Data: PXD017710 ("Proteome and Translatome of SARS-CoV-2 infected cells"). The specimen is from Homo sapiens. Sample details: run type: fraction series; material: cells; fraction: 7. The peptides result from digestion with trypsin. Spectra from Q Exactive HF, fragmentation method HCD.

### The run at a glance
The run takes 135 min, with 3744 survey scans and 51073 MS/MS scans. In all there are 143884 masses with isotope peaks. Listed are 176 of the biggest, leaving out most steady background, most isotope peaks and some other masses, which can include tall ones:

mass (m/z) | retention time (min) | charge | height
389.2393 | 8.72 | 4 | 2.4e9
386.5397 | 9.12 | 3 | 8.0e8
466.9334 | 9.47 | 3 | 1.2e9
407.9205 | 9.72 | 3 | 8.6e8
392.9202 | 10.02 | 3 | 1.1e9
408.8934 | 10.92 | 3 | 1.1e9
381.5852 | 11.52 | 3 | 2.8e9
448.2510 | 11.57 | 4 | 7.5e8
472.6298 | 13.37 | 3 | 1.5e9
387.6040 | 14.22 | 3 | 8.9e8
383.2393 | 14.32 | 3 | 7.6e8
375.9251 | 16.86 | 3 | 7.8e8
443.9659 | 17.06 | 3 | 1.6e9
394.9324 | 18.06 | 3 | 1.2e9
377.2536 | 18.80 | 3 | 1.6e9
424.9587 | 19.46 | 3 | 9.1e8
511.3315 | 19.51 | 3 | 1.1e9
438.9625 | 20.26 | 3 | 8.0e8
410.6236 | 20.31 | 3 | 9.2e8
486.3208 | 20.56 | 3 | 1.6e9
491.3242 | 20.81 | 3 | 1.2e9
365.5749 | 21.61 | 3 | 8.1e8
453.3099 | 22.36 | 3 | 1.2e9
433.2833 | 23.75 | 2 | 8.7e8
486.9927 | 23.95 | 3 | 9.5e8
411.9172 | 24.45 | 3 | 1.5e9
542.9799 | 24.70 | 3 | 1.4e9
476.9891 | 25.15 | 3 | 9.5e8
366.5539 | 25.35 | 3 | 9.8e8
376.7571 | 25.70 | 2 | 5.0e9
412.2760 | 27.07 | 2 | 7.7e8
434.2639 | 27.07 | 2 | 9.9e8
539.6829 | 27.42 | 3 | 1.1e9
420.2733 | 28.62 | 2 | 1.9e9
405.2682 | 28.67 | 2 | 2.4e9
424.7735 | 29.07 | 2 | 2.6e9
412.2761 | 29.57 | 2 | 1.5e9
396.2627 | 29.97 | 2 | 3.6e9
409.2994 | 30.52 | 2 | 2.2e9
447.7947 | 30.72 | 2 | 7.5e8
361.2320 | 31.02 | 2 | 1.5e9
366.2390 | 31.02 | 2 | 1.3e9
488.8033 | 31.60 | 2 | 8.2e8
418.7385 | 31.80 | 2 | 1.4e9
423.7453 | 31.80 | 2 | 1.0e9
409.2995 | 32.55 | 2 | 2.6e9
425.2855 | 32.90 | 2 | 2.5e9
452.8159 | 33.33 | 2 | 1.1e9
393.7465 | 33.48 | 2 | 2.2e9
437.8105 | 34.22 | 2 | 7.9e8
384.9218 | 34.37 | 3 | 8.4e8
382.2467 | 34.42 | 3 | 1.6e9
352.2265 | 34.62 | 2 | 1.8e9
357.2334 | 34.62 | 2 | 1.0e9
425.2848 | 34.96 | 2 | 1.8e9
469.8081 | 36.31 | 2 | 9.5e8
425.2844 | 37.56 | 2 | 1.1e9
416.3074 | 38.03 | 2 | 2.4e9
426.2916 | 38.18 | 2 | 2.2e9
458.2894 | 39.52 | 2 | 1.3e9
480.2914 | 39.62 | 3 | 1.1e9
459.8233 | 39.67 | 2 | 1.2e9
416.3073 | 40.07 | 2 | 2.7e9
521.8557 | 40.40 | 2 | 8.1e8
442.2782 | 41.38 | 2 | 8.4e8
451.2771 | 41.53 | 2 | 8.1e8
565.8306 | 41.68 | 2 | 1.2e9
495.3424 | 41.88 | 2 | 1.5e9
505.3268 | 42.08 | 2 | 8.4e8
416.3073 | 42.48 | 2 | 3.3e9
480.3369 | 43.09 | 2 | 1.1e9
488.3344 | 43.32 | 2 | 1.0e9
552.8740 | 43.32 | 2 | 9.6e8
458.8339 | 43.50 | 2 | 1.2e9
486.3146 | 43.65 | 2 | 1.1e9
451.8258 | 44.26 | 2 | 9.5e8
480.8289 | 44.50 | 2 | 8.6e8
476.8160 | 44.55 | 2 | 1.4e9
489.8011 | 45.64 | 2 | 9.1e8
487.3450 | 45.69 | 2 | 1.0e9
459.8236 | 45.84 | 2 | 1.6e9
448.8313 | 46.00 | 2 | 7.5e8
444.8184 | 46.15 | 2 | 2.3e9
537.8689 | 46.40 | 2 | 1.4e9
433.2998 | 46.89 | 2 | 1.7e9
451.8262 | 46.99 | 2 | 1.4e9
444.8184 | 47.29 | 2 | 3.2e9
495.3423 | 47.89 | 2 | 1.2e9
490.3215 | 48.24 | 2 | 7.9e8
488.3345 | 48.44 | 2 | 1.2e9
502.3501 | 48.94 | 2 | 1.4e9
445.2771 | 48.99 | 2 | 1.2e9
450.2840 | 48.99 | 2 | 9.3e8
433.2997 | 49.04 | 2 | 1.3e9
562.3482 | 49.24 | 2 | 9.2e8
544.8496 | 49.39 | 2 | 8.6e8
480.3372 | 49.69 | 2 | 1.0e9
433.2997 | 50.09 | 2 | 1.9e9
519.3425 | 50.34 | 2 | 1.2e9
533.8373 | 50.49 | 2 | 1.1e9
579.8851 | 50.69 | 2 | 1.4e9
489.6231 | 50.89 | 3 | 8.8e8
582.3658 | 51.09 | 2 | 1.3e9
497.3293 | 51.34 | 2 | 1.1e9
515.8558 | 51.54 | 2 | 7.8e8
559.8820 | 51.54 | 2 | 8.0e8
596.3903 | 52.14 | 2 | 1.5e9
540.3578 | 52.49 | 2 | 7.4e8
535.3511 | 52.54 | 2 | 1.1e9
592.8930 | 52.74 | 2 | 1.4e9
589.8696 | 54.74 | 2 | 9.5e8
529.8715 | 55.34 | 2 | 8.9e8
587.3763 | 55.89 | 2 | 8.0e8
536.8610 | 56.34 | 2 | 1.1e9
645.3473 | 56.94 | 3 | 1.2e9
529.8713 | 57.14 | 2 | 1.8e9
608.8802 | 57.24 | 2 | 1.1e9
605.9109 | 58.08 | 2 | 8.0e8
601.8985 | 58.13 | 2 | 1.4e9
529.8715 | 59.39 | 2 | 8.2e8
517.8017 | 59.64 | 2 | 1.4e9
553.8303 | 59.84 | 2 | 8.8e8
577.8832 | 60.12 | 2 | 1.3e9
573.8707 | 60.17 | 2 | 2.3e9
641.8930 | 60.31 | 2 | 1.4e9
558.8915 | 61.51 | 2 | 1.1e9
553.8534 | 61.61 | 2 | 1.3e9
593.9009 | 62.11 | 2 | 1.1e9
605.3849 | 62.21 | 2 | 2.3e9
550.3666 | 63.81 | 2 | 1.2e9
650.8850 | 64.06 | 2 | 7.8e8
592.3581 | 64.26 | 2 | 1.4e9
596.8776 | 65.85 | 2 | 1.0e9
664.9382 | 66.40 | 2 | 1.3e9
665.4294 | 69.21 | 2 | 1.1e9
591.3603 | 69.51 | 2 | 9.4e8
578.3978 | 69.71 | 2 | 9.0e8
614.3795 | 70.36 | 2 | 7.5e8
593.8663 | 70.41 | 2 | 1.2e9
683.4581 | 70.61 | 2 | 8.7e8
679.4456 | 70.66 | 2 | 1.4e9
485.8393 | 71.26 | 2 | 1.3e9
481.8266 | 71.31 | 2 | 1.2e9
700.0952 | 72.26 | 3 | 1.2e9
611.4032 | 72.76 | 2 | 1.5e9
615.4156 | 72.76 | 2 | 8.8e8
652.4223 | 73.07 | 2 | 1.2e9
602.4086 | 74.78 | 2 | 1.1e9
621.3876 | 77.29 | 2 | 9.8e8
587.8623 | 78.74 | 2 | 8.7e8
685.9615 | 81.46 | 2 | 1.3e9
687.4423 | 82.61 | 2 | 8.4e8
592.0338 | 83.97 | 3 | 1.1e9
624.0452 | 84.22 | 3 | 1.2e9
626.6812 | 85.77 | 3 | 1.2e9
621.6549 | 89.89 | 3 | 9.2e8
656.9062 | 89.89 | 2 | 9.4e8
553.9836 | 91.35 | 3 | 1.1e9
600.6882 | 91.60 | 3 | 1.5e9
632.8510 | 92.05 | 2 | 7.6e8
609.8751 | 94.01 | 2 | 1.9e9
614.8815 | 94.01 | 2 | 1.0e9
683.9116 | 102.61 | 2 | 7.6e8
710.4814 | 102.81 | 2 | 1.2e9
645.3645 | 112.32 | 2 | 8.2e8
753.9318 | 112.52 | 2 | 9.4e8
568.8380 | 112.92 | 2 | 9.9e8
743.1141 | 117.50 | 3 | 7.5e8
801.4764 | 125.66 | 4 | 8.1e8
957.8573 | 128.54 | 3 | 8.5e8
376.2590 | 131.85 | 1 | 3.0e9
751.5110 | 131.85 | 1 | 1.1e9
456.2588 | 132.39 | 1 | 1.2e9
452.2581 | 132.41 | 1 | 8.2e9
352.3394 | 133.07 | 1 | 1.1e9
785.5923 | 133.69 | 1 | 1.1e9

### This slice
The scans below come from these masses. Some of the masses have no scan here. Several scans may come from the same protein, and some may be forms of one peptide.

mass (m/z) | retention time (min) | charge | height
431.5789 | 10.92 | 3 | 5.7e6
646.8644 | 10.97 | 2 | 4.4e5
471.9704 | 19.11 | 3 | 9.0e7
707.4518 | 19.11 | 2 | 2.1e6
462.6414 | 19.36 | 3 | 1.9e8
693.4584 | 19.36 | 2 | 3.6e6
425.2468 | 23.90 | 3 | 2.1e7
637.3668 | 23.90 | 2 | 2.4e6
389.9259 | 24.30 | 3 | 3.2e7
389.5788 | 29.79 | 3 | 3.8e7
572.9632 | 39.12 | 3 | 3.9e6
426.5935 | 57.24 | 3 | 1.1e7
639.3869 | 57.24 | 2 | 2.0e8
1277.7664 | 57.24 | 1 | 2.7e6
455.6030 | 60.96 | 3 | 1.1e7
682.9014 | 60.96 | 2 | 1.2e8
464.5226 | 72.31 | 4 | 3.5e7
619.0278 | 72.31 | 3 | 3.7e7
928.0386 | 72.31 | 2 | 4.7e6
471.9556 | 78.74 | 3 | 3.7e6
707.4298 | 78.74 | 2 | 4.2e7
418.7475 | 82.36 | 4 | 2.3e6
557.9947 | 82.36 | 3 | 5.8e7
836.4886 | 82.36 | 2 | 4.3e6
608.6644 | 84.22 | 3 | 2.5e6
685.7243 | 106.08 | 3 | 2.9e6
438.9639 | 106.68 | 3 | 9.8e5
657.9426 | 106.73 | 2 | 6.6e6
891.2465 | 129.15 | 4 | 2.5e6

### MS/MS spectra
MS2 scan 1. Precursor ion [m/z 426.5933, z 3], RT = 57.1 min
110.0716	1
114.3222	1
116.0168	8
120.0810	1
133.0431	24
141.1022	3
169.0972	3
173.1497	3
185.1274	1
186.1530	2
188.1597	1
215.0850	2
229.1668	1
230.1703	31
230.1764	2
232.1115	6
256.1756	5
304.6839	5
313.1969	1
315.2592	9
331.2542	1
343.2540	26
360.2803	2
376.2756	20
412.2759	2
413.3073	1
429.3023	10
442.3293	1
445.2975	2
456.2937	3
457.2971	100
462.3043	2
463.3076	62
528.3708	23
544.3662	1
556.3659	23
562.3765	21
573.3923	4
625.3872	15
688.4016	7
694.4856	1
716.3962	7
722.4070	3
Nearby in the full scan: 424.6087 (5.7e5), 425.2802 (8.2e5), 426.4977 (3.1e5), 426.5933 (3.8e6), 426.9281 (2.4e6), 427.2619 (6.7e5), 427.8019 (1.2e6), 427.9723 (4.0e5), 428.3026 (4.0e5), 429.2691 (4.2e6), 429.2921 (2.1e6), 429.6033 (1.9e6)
Peak identities: 376.2756 y1, 463.3076 y2, 562.3765 y3, 722.4070 y4, 343.2540 b1, 457.2971 b2, 556.3659 b3, 716.3962 b4, 445.2975 y2-H2O, 544.3662 y3-H2O, 315.2592 a1, 429.3023 a2, 528.3708 a3, 688.4016 a4, 133.0431 immonium C(cam), 230.1703 cleaved tag
What it could be:
#1 [+229.1629]-LNVC[+57.0215]VSK[+229.1629] - confident

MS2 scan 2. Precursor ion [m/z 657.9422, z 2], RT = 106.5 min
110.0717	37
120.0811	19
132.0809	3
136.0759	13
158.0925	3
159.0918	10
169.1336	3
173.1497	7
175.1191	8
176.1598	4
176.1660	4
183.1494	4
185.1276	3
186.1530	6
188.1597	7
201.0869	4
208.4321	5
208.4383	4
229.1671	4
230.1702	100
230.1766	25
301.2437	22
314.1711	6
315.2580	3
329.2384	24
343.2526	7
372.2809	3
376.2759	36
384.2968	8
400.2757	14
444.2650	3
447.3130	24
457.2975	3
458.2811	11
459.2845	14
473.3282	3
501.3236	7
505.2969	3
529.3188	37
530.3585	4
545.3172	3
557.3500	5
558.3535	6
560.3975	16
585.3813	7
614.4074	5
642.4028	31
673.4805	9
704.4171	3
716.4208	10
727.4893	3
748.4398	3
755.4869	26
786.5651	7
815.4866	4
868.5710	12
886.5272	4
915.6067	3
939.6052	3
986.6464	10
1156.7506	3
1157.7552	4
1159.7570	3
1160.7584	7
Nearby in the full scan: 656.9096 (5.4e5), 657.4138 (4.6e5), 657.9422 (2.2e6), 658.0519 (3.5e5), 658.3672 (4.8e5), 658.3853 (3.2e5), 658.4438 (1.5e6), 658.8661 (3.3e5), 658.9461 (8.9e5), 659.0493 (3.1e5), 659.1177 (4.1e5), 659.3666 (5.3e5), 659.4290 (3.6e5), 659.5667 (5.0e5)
Peak identities: 376.2759 y1, 447.3130 y2, 560.3975 y3, 673.4805 y4, 786.5651 y5, 915.6067 y6, 986.6464 y7, 329.2384 b1, 400.2757 b2, 529.3188 b3, 642.4028 b4, 755.4869 b5, 868.5710 b6, 939.6052 b7, 301.2437 a1, 372.2809 a2, 501.3236 a3, 614.4074 a4, 727.4893 a5, 185.1276 int. LA, 201.0869 int. AE, 314.1711 int. AEL, 230.1702 cleaved tag
What it could be:
#1 [+229.1629]-VAELLLAK[+229.1629] - confident

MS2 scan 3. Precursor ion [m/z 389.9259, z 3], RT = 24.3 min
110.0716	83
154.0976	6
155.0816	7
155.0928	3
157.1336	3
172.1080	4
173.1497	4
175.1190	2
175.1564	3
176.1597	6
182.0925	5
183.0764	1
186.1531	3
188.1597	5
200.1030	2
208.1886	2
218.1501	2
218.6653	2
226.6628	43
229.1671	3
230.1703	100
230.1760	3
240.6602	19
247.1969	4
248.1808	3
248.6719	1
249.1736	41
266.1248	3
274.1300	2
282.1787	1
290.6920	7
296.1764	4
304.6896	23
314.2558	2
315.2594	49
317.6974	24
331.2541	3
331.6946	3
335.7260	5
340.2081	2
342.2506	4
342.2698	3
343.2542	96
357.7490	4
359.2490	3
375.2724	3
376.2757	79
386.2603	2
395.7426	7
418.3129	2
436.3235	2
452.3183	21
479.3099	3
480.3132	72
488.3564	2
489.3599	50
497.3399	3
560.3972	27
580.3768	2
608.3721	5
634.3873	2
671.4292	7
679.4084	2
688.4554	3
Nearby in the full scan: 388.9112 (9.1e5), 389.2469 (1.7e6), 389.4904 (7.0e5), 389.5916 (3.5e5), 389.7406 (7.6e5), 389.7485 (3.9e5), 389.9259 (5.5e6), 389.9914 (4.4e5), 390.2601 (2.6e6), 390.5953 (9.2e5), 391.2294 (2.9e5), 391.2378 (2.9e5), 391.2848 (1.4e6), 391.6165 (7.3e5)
Peak identities: 376.2757 y1, 489.3599 y2, 560.3972 y3, 608.3721 b4, 304.6896 b4(2+), 679.4084 b5, 340.2081 b5(2+), 359.2490 y1-NH3, 580.3768 a4, 110.0716 immonium H, 230.1703 cleaved tag
What it could be:
#1 [+229.1629]-AHLGALK[+229.1629] - leaning
#2 [+229.1629]-AHIGAIK[+229.1629] - doubtful
These differ only by I and L, which have the same mass.

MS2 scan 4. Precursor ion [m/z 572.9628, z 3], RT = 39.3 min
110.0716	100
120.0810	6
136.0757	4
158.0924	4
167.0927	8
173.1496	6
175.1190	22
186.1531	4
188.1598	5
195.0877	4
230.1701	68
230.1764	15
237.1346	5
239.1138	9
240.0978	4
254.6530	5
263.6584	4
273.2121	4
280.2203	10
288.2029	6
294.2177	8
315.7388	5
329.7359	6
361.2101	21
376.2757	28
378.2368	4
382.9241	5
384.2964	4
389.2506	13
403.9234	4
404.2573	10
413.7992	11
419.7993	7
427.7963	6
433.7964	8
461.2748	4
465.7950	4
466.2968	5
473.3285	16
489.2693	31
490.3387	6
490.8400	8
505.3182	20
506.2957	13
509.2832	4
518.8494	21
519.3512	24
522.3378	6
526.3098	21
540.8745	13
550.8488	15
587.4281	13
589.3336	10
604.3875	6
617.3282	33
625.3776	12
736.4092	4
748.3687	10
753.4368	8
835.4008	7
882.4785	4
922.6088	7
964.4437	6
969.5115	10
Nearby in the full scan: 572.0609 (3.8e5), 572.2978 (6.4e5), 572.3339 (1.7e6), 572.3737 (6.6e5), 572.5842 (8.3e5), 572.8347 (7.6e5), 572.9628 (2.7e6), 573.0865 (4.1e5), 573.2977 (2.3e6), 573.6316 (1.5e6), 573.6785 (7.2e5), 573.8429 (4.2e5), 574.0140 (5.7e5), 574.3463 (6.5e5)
Peak identities: 175.1190 y1, 288.2029 y2, 389.2506 y3, 526.3098 y4, 263.6584 y4(2+), 625.3776 y5, 753.4368 y6, 882.4785 y7, 969.5115 y8, 361.2101 b1, 489.2693 b2, 617.3282 b3, 748.3687 b4, 835.4008 b5, 964.4437 b6, 158.0924 y1-NH3, 509.2832 y4-NH3, 254.6530 y4-H2O(2+), 736.4092 y6-NH3, 461.2748 a2, 589.3336 a3, 237.1346 int. VH, 239.1138 int. HT, 110.0716 immonium H, 230.1701 cleaved tag
What it could be:
#1 [+229.1629]-MQQMSEQVHTLR - confident

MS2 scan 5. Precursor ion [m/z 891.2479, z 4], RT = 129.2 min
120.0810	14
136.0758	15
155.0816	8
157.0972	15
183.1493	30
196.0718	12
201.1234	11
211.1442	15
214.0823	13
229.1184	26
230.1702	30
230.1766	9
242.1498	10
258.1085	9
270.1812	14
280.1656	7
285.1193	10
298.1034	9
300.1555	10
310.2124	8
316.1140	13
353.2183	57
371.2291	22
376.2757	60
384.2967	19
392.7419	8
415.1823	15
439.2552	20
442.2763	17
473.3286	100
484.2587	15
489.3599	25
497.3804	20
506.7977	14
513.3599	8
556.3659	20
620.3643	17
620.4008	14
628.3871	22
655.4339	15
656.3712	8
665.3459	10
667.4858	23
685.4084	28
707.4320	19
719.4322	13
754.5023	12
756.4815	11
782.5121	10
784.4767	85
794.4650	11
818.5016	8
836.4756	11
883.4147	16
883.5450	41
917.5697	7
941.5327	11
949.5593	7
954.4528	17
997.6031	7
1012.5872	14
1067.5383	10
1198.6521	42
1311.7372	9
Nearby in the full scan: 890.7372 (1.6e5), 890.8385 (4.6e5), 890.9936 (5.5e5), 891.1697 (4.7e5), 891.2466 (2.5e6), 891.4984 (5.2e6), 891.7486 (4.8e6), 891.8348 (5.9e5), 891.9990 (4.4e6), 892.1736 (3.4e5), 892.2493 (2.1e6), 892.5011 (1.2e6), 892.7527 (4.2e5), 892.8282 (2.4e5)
Peak identities: 376.2757 y1, 473.3286 y2, 620.3643 y3, 719.4322 y4, 818.5016 y5, 917.5697 y6, 513.3599 b3, 628.3871 b4, 685.4084 b5, 784.4767 b6, 883.5450 b7, 1012.5872 b8, 1198.6521 b10, 1311.7372 b11, 556.3659 y3-CH4SO, 655.4339 y4-CH4SO, 754.5023 y5-CH4SO, 756.4815 a6, 298.1034 int. EAD-H2O, 300.1555 int. VEA, 316.1140 int. EAD, 415.1823 int. VEAD, 120.0810 immonium F, 136.0758 immonium Y, 230.1702 cleaved tag
What it could be:
#1 [+229.1629]-GLIDGVVEADLVEALQEFGPISYVVVM[+15.9949]PK[+229.1629] - confident

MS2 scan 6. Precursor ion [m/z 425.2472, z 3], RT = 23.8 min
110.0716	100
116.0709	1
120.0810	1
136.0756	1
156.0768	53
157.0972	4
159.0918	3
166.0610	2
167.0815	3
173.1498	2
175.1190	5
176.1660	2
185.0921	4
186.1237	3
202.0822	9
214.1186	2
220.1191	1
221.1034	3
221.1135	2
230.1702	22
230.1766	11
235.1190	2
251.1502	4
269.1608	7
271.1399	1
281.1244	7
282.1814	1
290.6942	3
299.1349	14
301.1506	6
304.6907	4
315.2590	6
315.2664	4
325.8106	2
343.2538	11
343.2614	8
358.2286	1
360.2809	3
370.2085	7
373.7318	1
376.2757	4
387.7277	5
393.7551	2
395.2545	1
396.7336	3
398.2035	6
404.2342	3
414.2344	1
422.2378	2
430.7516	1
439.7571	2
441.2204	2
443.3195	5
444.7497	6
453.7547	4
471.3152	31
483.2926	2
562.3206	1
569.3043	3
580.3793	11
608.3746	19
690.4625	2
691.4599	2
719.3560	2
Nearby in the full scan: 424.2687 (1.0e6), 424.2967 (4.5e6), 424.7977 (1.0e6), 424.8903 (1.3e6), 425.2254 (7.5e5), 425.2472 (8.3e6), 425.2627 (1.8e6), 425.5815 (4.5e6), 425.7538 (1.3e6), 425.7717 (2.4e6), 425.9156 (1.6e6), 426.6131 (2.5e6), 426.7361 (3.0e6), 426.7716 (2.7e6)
Peak identities: 156.0768 y1, 269.1608 y2, 569.3043 y5, 343.2538 b1, 471.3152 b2, 608.3746 b3, 304.6907 b3(2+), 396.7336 b5(2+), 453.7547 b6(2+), 251.1502 y2-H2O, 387.7277 b5-H2O(2+), 444.7497 b6-H2O(2+), 315.2590 a1, 443.3195 a2, 580.3793 a3, 157.0972 int. PS-CO, 167.0815 int. PS-H2O, 185.0921 int. PS, 186.1237 int. NV-CO, 202.0822 int. SN, 214.1186 int. NV, 235.1190 int. HP, 281.1244 int. PSN-H2O, 299.1349 int. PSN, 301.1506 int. SNV, 398.2035 int. PSNV, 414.2344 int. SNVL, 110.0716 immonium H, 230.1702 cleaved tag
What it could be:
#1 [+229.1629]-IQHPSNVLH - confident

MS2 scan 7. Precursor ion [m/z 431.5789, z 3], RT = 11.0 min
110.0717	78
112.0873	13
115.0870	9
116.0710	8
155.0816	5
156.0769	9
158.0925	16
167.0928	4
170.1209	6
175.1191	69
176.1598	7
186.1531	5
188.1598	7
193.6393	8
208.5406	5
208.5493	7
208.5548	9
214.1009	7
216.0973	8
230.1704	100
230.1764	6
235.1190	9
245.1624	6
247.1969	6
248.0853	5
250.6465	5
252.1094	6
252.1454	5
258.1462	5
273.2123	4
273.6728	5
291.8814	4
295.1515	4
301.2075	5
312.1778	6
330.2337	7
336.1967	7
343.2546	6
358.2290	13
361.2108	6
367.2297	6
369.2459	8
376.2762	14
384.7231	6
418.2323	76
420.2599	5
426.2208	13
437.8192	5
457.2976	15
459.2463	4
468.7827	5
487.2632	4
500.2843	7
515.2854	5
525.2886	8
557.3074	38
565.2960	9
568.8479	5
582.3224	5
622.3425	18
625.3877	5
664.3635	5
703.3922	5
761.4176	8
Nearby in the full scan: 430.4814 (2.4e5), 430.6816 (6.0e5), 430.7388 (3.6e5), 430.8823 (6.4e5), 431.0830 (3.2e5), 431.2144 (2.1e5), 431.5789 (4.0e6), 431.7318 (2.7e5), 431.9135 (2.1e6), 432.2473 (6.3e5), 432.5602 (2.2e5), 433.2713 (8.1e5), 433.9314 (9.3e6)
Peak identities: 175.1191 y1, 312.1778 y2, 426.2208 y4, 525.2886 y5, 622.3425 y6, 193.6393 b1(2+), 336.1967 b4(2+), 384.7231 b5(2+), 158.0925 y1-NH3, 295.1515 y2-NH3, 500.2843 b2-NH3, 250.6465 b2-NH3(2+), 557.3074 b3-NH3, 252.1094 int. GGH, 110.0717 immonium H, 112.0873 immonium R-NH3, 230.1704 cleaved tag
What it could be:
#1 [+229.1629]-RMGPPVGGHR - confident

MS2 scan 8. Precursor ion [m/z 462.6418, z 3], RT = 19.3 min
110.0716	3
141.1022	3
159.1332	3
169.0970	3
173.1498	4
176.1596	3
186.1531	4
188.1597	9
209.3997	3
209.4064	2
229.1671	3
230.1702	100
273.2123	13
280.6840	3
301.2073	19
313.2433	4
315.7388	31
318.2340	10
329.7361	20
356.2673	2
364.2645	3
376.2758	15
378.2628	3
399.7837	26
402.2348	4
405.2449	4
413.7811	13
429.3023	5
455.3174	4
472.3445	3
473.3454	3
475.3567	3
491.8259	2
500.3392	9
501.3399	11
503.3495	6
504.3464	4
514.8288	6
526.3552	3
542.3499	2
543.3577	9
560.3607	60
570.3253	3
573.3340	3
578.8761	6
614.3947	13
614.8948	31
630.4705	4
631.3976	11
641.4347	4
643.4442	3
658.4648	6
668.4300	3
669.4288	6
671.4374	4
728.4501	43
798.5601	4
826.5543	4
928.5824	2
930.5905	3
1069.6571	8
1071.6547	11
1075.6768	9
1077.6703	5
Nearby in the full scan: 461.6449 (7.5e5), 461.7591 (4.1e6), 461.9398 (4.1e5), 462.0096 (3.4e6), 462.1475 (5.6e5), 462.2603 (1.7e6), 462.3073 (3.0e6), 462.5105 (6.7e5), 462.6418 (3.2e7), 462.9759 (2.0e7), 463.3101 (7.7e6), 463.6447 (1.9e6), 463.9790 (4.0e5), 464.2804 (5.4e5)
Peak identities: 376.2758 y1, 560.3607 y3, 280.6840 y3(2+), 631.3976 y4, 728.4501 y5, 543.3577 y6(2+), 301.2073 b1, 658.4648 b2, 329.7361 b2(2+), 378.2628 b3(2+), 826.5543 b4, 413.7811 b4(2+), 542.3499 y3-H2O, 641.4347 b2-NH3, 273.2123 a1, 630.4705 a2, 798.5601 a4, 526.3552 int. K[+229.1629]PA, 230.1702 cleaved tag
What it could be:
#1 [+229.1629]-AK[+229.1629]PAPSK[+229.1629] - confident

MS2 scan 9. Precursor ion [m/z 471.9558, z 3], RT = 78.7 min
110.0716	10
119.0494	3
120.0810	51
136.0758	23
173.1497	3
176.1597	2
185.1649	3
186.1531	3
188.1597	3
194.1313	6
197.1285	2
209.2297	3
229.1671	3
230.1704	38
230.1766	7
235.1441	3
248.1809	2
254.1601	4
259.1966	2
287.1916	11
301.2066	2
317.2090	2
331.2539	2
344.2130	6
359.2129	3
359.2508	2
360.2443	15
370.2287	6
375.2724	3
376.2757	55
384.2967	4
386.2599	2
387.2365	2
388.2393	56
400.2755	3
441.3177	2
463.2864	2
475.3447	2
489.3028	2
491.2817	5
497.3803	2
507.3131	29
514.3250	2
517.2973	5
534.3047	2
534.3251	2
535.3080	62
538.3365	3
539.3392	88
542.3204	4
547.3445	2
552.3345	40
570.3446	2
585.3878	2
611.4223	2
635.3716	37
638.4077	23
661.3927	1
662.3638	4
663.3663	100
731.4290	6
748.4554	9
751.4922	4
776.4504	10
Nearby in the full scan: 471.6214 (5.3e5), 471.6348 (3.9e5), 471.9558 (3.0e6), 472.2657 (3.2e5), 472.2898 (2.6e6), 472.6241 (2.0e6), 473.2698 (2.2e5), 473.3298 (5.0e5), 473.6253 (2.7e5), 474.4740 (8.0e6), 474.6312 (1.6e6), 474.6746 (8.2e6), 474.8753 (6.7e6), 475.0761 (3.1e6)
Peak identities: 376.2757 y1, 539.3392 y2, 638.4077 y3, 751.4922 y4, 287.1916 b1, 388.2393 b2, 535.3080 b3, 663.3663 b4, 776.4504 b5, 359.2508 y1-NH3, 370.2287 b2-H2O, 517.2973 b3-H2O, 259.1966 a1, 360.2443 a2, 507.3131 a3, 635.3716 a4, 748.4554 a5, 120.0810 immonium F, 136.0758 immonium Y, 230.1704 cleaved tag
What it could be:
#1 [+229.1629]-GTFQIVYK[+229.1629] - confident

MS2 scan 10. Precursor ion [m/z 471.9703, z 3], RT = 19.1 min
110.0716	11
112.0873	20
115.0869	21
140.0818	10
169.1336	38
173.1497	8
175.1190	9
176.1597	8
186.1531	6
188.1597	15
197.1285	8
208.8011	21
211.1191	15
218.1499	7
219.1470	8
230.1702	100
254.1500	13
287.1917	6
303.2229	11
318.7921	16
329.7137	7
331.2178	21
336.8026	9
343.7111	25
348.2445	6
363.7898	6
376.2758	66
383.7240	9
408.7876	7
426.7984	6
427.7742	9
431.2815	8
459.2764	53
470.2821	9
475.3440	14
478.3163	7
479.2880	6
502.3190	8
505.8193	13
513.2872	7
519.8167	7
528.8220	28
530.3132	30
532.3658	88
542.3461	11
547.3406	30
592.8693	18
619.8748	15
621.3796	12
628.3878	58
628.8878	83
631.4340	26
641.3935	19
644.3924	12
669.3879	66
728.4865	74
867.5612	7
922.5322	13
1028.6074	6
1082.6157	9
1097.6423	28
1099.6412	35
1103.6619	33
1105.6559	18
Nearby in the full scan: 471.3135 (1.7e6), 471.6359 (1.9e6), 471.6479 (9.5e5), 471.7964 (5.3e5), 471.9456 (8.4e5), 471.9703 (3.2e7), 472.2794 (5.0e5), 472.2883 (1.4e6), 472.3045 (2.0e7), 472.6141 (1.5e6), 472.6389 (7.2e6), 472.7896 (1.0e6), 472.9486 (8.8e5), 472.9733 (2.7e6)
Peak identities: 376.2758 y1, 475.3440 y2, 532.3658 y3, 631.4340 y4, 728.4865 y5, 478.3163 y7(2+), 542.3461 y8(2+), 331.2178 b1, 459.2764 b2, 530.3132 b3, 343.7111 b4(2+), 470.2821 b7(2+), 519.8167 b8(2+), 867.5612 y6-NH3, 513.2872 b3-NH3, 669.3879 b4-NH3, 383.7240 b5-NH3(2+), 922.5322 b7-NH3, 303.2229 a1, 431.2815 a2, 502.3190 a3, 169.1336 int. PV-CO, 197.1285 int. PV, 254.1500 int. PVG, 112.0873 immonium R-NH3, 230.1702 cleaved tag
What it could be:
#1 [+229.1629]-TQARPVGVK[+229.1629] - confident

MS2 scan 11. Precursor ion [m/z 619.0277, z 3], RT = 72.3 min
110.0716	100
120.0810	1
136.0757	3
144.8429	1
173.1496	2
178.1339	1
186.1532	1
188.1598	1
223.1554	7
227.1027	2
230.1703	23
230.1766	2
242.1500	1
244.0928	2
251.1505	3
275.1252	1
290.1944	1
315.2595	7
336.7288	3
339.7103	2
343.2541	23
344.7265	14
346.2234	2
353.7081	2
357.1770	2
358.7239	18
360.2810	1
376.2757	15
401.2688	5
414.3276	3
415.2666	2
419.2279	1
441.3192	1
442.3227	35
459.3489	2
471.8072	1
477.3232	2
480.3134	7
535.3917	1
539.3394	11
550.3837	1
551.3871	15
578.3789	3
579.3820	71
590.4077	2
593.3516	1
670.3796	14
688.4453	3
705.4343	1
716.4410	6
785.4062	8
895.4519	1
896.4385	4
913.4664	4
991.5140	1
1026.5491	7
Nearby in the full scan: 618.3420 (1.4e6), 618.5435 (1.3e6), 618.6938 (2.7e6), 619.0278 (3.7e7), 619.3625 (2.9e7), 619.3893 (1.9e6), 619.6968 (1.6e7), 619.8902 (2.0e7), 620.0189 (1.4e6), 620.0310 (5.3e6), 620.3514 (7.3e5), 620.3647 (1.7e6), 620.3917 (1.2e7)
Peak identities: 376.2757 y1, 539.3394 y2, 670.3796 y3, 785.4062 y4, 913.4664 y5, 1026.5491 y6, 343.2541 b1, 442.3227 b2, 579.3820 b3, 290.1944 b3(2+), 716.4410 b4, 358.7239 b4(2+), 415.2666 b5(2+), 471.8072 b6(2+), 593.3516 b8(2+), 895.4519 y5-H2O, 896.4385 y5-NH3, 315.2595 a1, 414.3276 a2, 551.3871 a3, 688.4453 a4, 223.1554 int. HI-CO, 242.1500 int. LQ, 244.0928 int. QD, 251.1505 int. HI, 275.1252 int. HH, 357.1770 int. LQD, 110.0716 immonium H, 136.0757 immonium Y, 230.1703 cleaved tag
What it could be:
#1 [+229.1629]-LVHHILQDMYK[+229.1629] - confident

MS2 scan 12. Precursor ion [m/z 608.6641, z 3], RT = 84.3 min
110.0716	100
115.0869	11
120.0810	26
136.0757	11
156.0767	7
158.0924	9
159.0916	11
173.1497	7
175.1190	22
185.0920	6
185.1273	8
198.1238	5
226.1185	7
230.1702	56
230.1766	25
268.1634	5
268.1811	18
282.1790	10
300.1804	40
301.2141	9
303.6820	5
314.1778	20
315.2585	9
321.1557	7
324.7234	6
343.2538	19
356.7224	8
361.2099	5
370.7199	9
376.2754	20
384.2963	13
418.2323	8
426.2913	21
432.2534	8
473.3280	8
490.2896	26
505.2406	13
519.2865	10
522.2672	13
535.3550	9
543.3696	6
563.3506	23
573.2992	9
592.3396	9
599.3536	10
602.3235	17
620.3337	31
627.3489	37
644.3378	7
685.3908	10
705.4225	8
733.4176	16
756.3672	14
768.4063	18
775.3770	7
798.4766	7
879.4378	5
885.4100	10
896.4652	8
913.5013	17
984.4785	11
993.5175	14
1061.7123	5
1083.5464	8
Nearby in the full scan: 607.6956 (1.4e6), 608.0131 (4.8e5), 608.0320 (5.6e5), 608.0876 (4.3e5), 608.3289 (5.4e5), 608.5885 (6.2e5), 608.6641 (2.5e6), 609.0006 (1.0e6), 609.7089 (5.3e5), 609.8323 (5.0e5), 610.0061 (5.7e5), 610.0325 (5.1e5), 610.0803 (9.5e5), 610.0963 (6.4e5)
Peak identities: 175.1190 y1, 522.2672 y4, 756.3672 y6, 885.4100 y7, 984.4785 y8, 1083.5464 y9, 343.2538 b1, 490.2896 b2, 627.3489 b3, 314.1778 b3(2+), 370.7199 b4(2+), 158.0924 y1-NH3, 321.1557 y2-NH3, 505.2406 y4-NH3, 426.2913 b2-CH4SO, 563.3506 b3-CH4SO, 315.2585 a1, 599.3536 a3, 602.3235 p-H2O(3+), 185.0920 int. PS, 110.0716 immonium H, 120.0810 immonium F, 136.0757 immonium Y, 230.1702 cleaved tag
What it could be:
#1 [+229.1629]-LM[+15.9949]HLVVESFPSYR selected as M+1 - confident

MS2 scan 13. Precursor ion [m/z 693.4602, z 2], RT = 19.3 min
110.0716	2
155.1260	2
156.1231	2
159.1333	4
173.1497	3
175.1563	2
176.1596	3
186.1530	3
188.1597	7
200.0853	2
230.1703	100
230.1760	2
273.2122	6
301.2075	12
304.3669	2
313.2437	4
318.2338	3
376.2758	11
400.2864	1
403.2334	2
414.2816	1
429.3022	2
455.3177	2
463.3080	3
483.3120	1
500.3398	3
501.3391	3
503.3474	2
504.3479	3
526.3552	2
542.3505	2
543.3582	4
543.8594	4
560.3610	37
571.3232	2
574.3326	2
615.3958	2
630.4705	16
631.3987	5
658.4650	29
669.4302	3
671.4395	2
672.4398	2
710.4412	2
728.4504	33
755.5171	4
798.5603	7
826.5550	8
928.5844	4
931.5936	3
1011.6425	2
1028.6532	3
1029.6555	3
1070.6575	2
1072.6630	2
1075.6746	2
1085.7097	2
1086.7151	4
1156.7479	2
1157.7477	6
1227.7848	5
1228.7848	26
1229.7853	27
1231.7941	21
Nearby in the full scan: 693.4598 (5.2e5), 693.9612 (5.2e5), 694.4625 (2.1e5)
Same neutral mass as scan 8, in a different charge state and at about the same time. The peaks in common include scan 8's b1, b2, b4, y1, y3, y4, y5 and y6(2+).
Peak identities: 376.2758 y1, 463.3080 y2, 560.3610 y3, 631.3987 y4, 728.4504 y5, 1085.7097 y6, 543.3582 y6(2+), 301.2075 b1, 658.4650 b2, 755.5171 b3, 826.5550 b4, 542.3505 y3-H2O, 710.4412 y5-H2O, 273.2122 a1, 630.4705 a2, 798.5603 a4, 526.3552 int. K[+229.1629]PA, 230.1703 cleaved tag, 543.8594 y6(2+) isotope
What it could be:
#1 [+229.1629]-AK[+229.1629]PAPSK[+229.1629] - confident

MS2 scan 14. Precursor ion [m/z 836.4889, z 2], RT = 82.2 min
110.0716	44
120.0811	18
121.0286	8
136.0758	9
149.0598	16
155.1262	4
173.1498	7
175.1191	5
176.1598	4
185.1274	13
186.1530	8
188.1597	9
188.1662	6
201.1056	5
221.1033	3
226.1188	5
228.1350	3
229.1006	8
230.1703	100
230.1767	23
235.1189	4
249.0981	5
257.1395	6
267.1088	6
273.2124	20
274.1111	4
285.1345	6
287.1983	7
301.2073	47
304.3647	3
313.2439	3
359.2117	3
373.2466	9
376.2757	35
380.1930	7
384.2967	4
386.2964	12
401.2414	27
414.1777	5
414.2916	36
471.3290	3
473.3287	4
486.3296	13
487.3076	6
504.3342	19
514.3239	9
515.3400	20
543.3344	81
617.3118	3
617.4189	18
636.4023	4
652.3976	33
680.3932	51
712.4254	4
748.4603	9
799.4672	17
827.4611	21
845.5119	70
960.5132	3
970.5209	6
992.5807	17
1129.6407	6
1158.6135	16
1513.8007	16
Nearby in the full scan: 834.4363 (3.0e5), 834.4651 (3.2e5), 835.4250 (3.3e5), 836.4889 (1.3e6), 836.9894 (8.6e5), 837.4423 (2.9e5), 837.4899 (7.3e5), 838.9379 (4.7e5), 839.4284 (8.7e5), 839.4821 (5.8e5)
Peak identities: 376.2757 y1, 504.3342 y2, 617.4189 y3, 748.4603 y4, 845.5119 y5, 992.5807 y6, 1129.6407 y7, 301.2073 b1, 414.2916 b2, 543.3344 b3, 680.3932 b4, 827.4611 b5, 487.3076 y2-NH3, 273.2124 a1, 386.2964 a2, 515.3400 a3, 652.3976 a4, 799.4672 a5, 201.1056 int. PM-CO, 229.1006 int. PM, 249.0981 int. EH-H2O, 257.1395 int. HF-CO, 267.1088 int. EH, 285.1345 int. HF, 380.1930 int. LEH, 414.1777 int. EHF, 110.0716 immonium H, 120.0811 immonium F, 230.1703 cleaved tag
What it could be:
#1 [+229.1629]-ALEHFPMLQK[+229.1629] - confident

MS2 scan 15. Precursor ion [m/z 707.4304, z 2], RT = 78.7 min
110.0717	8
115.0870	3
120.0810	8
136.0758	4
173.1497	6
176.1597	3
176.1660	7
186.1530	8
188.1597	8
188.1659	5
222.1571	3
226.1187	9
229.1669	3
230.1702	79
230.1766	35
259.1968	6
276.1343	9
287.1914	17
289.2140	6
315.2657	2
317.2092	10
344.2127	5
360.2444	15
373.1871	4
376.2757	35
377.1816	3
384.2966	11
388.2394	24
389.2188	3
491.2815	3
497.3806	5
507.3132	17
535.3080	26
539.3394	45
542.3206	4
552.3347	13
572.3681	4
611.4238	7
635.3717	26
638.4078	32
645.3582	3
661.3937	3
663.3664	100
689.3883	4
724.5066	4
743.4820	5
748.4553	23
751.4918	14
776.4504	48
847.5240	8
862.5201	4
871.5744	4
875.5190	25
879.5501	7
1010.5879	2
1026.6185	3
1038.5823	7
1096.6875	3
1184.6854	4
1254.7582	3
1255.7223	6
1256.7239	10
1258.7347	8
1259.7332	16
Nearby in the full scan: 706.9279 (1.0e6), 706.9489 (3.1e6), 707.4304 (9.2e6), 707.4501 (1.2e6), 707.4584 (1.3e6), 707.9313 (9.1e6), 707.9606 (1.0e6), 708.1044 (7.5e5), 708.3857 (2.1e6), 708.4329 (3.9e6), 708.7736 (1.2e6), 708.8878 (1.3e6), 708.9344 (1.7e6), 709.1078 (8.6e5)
The same neutral mass as scan 9, in a different charge state and at about the same time. The peaks in common include that scan's b2, b3, b4, b5, y1, y2, y3 and y4.
Peak identities: 376.2757 y1, 539.3394 y2, 638.4078 y3, 751.4918 y4, 879.5501 y5, 1026.6185 y6, 287.1914 b1, 388.2394 b2, 535.3080 b3, 663.3664 b4, 776.4504 b5, 875.5190 b6, 1038.5823 b7, 862.5201 y5-NH3, 645.3582 b4-H2O, 259.1968 a1, 360.2444 a2, 507.3132 a3, 635.3717 a4, 748.4553 a5, 847.5240 a6, 1010.5879 a7, 276.1343 int. FQ, 377.1816 int. TFQ, 389.2188 int. FQI, 120.0810 immonium F, 136.0758 immonium Y, 230.1702 cleaved tag
What it could be:
#1 [+229.1629]-GTFQIVYK[+229.1629] - confident

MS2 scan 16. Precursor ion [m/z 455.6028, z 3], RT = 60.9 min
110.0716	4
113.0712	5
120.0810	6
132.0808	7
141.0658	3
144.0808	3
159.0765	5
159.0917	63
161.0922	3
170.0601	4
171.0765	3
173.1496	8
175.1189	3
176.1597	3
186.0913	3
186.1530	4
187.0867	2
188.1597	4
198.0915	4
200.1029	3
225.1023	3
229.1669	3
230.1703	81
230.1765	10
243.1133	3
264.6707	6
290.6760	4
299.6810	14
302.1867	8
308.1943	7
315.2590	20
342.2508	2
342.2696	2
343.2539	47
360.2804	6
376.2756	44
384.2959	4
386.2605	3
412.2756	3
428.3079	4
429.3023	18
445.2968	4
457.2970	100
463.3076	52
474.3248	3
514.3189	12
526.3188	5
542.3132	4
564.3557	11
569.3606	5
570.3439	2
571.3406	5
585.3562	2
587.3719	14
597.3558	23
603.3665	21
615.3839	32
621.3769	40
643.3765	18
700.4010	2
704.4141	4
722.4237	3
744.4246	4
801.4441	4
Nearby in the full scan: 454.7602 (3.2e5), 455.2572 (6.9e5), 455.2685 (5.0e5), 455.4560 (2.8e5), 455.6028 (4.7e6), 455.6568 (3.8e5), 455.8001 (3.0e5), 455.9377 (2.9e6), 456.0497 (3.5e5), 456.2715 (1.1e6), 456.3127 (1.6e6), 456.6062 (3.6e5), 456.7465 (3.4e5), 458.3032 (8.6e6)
Peak identities: 376.2756 y1, 463.3076 y2, 564.3557 y3, 621.3769 y4, 722.4237 y5, 343.2539 b1, 457.2970 b2, 643.3765 b3, 744.4246 b4, 801.4441 b5, 445.2968 y2-H2O, 603.3665 y4-H2O, 302.1867 y4-H2O(2+), 704.4141 y5-H2O, 315.2590 a1, 429.3023 a2, 615.3839 a3, 141.0658 int. TG-H2O, 159.0765 int. TG, 159.0917 immonium W, 230.1703 cleaved tag
What it could be:
#1 [+229.1629]-LNWTGTSK[+229.1629] - confident

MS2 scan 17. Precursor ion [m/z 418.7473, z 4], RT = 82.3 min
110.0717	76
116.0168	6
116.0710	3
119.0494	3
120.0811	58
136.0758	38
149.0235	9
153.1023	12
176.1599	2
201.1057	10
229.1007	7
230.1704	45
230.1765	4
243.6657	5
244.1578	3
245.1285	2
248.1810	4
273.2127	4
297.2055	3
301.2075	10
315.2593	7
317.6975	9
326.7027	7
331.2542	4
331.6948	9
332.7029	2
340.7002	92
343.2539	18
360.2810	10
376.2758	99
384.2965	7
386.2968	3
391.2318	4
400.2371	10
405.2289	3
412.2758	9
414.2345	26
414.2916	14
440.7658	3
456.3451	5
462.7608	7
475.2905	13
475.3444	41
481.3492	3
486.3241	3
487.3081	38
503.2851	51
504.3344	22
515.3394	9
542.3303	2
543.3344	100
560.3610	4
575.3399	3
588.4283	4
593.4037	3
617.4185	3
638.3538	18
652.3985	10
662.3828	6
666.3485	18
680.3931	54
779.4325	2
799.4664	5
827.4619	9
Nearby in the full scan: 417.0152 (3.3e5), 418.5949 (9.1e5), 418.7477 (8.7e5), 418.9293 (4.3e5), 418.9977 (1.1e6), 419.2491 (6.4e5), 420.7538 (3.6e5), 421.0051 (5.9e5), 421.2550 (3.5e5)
The same neutral mass as scan 14, in a different charge state and at about the same time. The peaks in common include that scan's b1, b2, b3, b4, b5, y1, y2 and y3.
Peak identities: 376.2758 y1, 504.3344 y2, 617.4185 y3, 301.2075 b1, 414.2916 b2, 543.3344 b3, 680.3931 b4, 340.7002 b4(2+), 827.4619 b5, 414.2345 b5(2+), 462.7608 b6(2+), 486.3241 y2-H2O, 487.3081 y2-NH3, 244.1578 y2-NH3(2+), 662.3828 b4-H2O, 331.6948 b4-H2O(2+), 405.2289 b5-H2O(2+), 273.2127 a1, 386.2968 a2, 515.3394 a3, 652.3985 a4, 799.4664 a5, 201.1057 int. PM-CO, 229.1007 int. PM, 245.1285 int. FP, 110.0717 immonium H, 120.0811 immonium F, 230.1704 cleaved tag
What it could be:
#1 [+229.1629]-ALEHFPMLQK[+229.1629] - confident

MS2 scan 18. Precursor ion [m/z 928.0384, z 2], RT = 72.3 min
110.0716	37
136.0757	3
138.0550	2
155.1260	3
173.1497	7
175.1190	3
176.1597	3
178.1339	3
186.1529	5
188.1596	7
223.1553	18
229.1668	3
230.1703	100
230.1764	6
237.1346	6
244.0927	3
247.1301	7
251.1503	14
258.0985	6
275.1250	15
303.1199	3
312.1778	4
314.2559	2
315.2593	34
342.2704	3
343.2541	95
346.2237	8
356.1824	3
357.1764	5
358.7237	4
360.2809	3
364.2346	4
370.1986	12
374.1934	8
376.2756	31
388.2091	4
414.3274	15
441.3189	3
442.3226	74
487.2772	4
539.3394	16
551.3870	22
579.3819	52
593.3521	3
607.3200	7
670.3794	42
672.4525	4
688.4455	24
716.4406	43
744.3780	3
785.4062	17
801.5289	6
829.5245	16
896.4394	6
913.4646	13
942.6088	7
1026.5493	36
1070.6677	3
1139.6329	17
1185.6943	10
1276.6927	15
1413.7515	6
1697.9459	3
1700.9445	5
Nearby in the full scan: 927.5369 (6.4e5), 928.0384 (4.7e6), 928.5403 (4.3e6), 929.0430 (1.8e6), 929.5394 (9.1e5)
Same neutral mass as scan 11, at another charge and at about the same time. The peaks in common include scan 11's b4, b8(2+), y1, y2, y3, y4, y5 and y6.
Peak identities: 376.2756 y1, 539.3394 y2, 670.3794 y3, 785.4062 y4, 913.4646 y5, 1026.5493 y6, 1139.6329 y7, 1276.6927 y8, 1413.7515 y9, 343.2541 b1, 442.3226 b2, 579.3819 b3, 716.4406 b4, 829.5245 b5, 942.6088 b6, 1070.6677 b7, 1185.6943 b8, 593.3521 b8(2+), 896.4394 y5-NH3, 315.2593 a1, 414.3274 a2, 551.3870 a3, 688.4455 a4, 801.5289 a5, 223.1553 int. HI-CO, 237.1346 int. VH, 244.0927 int. QD, 247.1301 int. HH-CO, 251.1503 int. HI, 275.1250 int. HH, 357.1764 int. LQD, 364.2346 int. HIL, 374.1934 int. VHH, 388.2091 int. HHI, 487.2772 int. VHHI, 110.0716 immonium H, 136.0757 immonium Y, 230.1703 cleaved tag
What it could be:
#1 [+229.1629]-LVHHILQDMYK[+229.1629] - confident

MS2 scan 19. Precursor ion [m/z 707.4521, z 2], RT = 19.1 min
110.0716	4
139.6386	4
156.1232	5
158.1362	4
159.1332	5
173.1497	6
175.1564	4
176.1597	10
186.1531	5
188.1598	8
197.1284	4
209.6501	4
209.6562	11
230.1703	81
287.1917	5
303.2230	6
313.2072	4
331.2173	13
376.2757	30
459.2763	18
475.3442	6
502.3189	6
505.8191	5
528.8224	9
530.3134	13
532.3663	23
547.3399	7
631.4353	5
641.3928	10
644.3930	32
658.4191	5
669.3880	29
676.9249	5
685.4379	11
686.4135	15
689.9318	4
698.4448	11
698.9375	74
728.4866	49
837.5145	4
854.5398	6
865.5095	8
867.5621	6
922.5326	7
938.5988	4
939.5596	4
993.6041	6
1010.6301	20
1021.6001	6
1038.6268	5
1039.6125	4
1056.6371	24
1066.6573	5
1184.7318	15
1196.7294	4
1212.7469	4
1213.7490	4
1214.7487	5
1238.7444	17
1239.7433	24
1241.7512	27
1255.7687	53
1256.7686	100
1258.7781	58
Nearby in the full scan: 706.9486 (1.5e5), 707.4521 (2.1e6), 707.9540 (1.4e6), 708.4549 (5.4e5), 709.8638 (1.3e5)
Same neutral mass as scan 10, in a different charge state and at about the same time. Shared peaks include scan 10's b1, b2, b3, y1, y2, y3, y4 and y5.
Peak identities: 376.2757 y1, 475.3442 y2, 532.3663 y3, 631.4353 y4, 728.4866 y5, 331.2173 b1, 459.2763 b2, 530.3134 b3, 686.4135 b4, 939.5596 b7, 1038.6268 b8, 867.5621 y6-NH3, 938.5988 y7-NH3, 1066.6573 y8-NH3, 669.3880 b4-NH3, 865.5095 b6-NH3, 922.5326 b7-NH3, 1021.6001 b8-NH3, 303.2230 a1, 502.3189 a3, 658.4191 a4, 1010.6301 a8, 698.4448 p-H2O(2+), 698.9375 p-NH3(2+), 230.1703 cleaved tag
What it could be:
#1 [+229.1629]-TQARPVGVK[+229.1629] - confident

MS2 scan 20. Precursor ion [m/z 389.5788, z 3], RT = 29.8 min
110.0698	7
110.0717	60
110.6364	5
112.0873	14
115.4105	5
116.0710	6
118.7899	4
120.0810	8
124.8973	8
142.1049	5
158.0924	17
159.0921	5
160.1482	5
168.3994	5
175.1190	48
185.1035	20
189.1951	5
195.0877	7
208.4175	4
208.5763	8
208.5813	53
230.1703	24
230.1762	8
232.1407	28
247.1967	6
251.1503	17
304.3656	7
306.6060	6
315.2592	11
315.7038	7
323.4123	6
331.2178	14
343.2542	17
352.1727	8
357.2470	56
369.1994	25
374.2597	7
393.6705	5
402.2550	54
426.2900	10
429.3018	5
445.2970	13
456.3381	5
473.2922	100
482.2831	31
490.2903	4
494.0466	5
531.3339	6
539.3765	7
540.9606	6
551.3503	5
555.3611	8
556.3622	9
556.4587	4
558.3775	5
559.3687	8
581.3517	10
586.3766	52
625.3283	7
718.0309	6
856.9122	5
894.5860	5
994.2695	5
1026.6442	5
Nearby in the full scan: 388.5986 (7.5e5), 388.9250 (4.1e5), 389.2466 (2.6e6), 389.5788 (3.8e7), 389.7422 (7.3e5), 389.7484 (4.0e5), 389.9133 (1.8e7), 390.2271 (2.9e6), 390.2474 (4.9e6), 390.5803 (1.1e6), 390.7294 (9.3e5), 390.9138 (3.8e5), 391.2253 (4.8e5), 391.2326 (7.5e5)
Peak identities: 175.1190 y1, 232.1407 y2, 369.1994 y3, 185.1035 y3(2+), 482.2831 y4, 581.3517 y5, 331.2178 b1, 402.2550 b2, 473.2922 b3, 586.3766 b4, 158.0924 y1-NH3, 352.1727 y3-NH3, 374.2597 a2, 445.2970 a3, 558.3775 a4, 195.0877 int. HG, 251.1503 int. LH, 110.0717 immonium H, 112.0873 immonium R-NH3, 230.1703 cleaved tag
What it could be:
#1 [+229.1629]-TAALVLHGR - confident

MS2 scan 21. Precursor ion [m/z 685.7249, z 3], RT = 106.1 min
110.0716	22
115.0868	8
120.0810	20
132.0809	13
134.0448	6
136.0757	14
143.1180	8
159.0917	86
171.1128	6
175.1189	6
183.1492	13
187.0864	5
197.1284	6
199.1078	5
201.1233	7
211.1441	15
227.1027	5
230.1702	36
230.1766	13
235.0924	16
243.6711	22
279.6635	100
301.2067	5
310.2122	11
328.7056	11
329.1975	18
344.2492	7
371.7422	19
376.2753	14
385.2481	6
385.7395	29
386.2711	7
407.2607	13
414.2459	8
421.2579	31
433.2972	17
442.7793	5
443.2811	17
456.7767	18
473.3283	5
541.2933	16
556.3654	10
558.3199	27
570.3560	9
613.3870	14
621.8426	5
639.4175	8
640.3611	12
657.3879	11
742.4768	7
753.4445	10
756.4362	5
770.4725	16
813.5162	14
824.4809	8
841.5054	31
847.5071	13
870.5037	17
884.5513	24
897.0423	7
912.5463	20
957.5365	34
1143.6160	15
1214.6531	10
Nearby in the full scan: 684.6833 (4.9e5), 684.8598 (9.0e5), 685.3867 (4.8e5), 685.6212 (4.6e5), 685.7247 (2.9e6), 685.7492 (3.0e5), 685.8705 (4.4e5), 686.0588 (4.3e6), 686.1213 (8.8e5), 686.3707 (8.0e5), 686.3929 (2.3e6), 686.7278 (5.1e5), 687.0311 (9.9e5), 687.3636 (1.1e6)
Peak identities: 134.0448 y1, 235.0924 y2, 870.5037 y8, 957.5365 y9, 1143.6160 y10, 1214.6531 y11, 386.2711 b1, 558.3199 b3, 279.6635 b3(2+), 657.3879 b4, 329.1975 b4(2+), 770.4725 b5, 385.7395 b5(2+), 841.5054 b6, 421.2579 b6(2+), 912.5463 b7, 456.7767 b7(2+), 621.8426 b10(2+), 756.4362 b12(2+), 541.2933 b3-NH3, 640.3611 b4-NH3, 753.4445 b5-NH3, 824.4809 b6-NH3, 742.4768 a5, 813.5162 a6, 884.5513 a7, 143.1180 int. GI-CO, 171.1128 int. GI, 183.1492 int. PL-CO, 201.1233 int. VT, 211.1441 int. PL, 310.2122 int. PLV, 414.2459 int. SGIR, 159.0917 immonium W, 230.1702 cleaved tag
What it could be:
#1 [+229.1629]-RGDVLAAWSGIRPLVTD - confident

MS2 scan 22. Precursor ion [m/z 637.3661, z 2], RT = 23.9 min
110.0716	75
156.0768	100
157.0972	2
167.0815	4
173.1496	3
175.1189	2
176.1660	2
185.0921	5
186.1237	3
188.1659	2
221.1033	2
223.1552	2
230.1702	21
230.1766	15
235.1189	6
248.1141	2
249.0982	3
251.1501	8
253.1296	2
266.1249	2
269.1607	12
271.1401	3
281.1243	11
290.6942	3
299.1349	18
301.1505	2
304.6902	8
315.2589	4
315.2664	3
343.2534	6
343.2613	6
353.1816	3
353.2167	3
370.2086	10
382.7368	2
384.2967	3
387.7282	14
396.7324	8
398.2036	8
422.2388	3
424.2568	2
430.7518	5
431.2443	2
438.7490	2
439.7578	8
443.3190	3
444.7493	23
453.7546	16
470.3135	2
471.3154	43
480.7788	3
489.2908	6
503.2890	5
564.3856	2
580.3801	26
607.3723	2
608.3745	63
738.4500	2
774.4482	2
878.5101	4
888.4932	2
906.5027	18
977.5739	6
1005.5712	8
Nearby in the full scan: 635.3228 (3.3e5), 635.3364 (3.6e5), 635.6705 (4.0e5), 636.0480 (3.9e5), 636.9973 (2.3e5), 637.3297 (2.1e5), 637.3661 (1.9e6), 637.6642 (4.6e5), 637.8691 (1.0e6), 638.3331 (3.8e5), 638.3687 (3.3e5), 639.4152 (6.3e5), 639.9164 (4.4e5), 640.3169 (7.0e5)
The same neutral mass as scan 6, in a different charge state and at about the same time. The peaks in common include scan 6's b1, b2, b3, b5(2+), b6(2+), y1 and y2.
Peak identities: 156.0768 y1, 269.1607 y2, 343.2534 b1, 471.3154 b2, 608.3745 b3, 353.2167 b4(2+), 396.7324 b5(2+), 906.5027 b6, 453.7546 b6(2+), 1005.5712 b7, 503.2890 b7(2+), 251.1501 y2-H2O, 774.4482 b5-H2O, 387.7282 b5-H2O(2+), 888.4932 b6-H2O, 444.7493 b6-H2O(2+), 315.2589 a1, 443.3190 a2, 580.3801 a3, 878.5101 a6, 977.5739 a7, 157.0972 int. PS-CO, 167.0815 int. PS-H2O, 185.0921 int. PS, 235.1189 int. HP, 266.1249 int. QH, 281.1243 int. PSN-H2O, 299.1349 int. PSN, 301.1505 int. SNV, 398.2036 int. PSNV, 110.0716 immonium H, 230.1702 cleaved tag
What it could be:
#1 [+229.1629]-IQHPSNVLH - confident

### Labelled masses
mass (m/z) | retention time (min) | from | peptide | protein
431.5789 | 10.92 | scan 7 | [+229.1629]-RMGPPVGGHR | HNRNPL
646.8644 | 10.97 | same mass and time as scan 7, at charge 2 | [+229.1629]-RMGPPVGGHR | HNRNPL
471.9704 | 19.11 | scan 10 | [+229.1629]-TQARPVGVK[+229.1629] | AHSA1
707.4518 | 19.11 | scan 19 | [+229.1629]-TQARPVGVK[+229.1629] | AHSA1
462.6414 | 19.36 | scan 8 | [+229.1629]-AK[+229.1629]PAPSK[+229.1629] | AHSA1
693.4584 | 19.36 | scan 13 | [+229.1629]-AK[+229.1629]PAPSK[+229.1629] | AHSA1
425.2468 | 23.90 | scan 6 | [+229.1629]-IQHPSNVLH | HNRNPL
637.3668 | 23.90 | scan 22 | [+229.1629]-IQHPSNVLH | HNRNPL
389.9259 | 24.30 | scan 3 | [+229.1629]-AHLGALK[+229.1629] (uncertain) | QNG1 (or a close relative), if the peptide is right
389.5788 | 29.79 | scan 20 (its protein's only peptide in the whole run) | [+229.1629]-TAALVLHGR | FAM114A2 (rests on one peptide)
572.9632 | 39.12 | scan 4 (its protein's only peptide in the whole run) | [+229.1629]-MQQMSEQVHTLR | GOLGA2 (rests on one peptide)
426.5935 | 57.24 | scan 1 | [+229.1629]-LNVC[+57.0215]VSK[+229.1629] | HNRNPL (or a close relative)
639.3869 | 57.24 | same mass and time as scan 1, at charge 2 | [+229.1629]-LNVC[+57.0215]VSK[+229.1629] | HNRNPL (or a close relative)
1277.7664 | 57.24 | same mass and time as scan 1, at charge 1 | [+229.1629]-LNVC[+57.0215]VSK[+229.1629] | HNRNPL (or a close relative)
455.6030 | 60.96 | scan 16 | [+229.1629]-LNWTGTSK[+229.1629] | AHSA1
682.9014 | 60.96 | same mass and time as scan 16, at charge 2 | [+229.1629]-LNWTGTSK[+229.1629] | AHSA1
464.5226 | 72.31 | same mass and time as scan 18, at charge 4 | [+229.1629]-LVHHILQDMYK[+229.1629] | THUMPD1
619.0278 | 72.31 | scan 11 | [+229.1629]-LVHHILQDMYK[+229.1629] | THUMPD1
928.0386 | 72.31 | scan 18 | [+229.1629]-LVHHILQDMYK[+229.1629] | THUMPD1
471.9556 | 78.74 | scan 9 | [+229.1629]-GTFQIVYK[+229.1629] | THUMPD1
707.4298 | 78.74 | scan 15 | [+229.1629]-GTFQIVYK[+229.1629] | THUMPD1
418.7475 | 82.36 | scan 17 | [+229.1629]-ALEHFPMLQK[+229.1629] | GPD2
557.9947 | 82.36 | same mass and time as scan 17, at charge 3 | [+229.1629]-ALEHFPMLQK[+229.1629] | GPD2
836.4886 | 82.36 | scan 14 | [+229.1629]-ALEHFPMLQK[+229.1629] | GPD2
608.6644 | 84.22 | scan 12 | [+229.1629]-LM[+15.9949]HLVVESFPSYR selected as M+1 | QNG1
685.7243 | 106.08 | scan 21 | [+229.1629]-RGDVLAAWSGIRPLVTD | GPD2
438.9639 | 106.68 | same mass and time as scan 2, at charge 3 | [+229.1629]-VAELLLAK[+229.1629] | QNG1
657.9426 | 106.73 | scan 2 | [+229.1629]-VAELLLAK[+229.1629] | QNG1
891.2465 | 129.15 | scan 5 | [+229.1629]-GLIDGVVEADLVEALQEFGPISYVVVM[+15.9949]PK[+229.1629] | HNRNPL

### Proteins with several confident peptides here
- Scans 1, 5, 6, 7 and 22: 4 peptides of Heterogeneous nuclear ribonucleoprotein L (HNRNPL, P14866). These scans cover residues 108-136, 344-353, 449-455 and 496-504 of its 589 residues. 1 of the peptides could also come from a close relative.
- Scans 2 and 12: 2 peptides of Queuosine 5'-phosphate N-glycosylase/hydrolase (QNG1, Q5T6V5). These scans cover residues 31-38 and 181-193 of its 341 residues. Scan 3 may belong here too.
- Scans 8, 10, 13, 16 and 19: 3 peptides of Activator of 90 kDa heat shock protein ATPase homolog 1 (AHSA1, O95433). These scans cover residues 87-94 and 188-203 of its 338 residues.
- Scans 9, 11, 15 and 18: 2 peptides of THUMP domain-containing protein 1 (THUMPD1, Q9NXG2). These scans cover residues 140-150 and 194-201 of its 353 residues.
- Scans 14, 17 and 21: 2 peptides of Glycerol-3-phosphate dehydrogenase, mitochondrial (GPD2, P43304). These scans cover residues 200-209 and 391-407 of its 727 residues.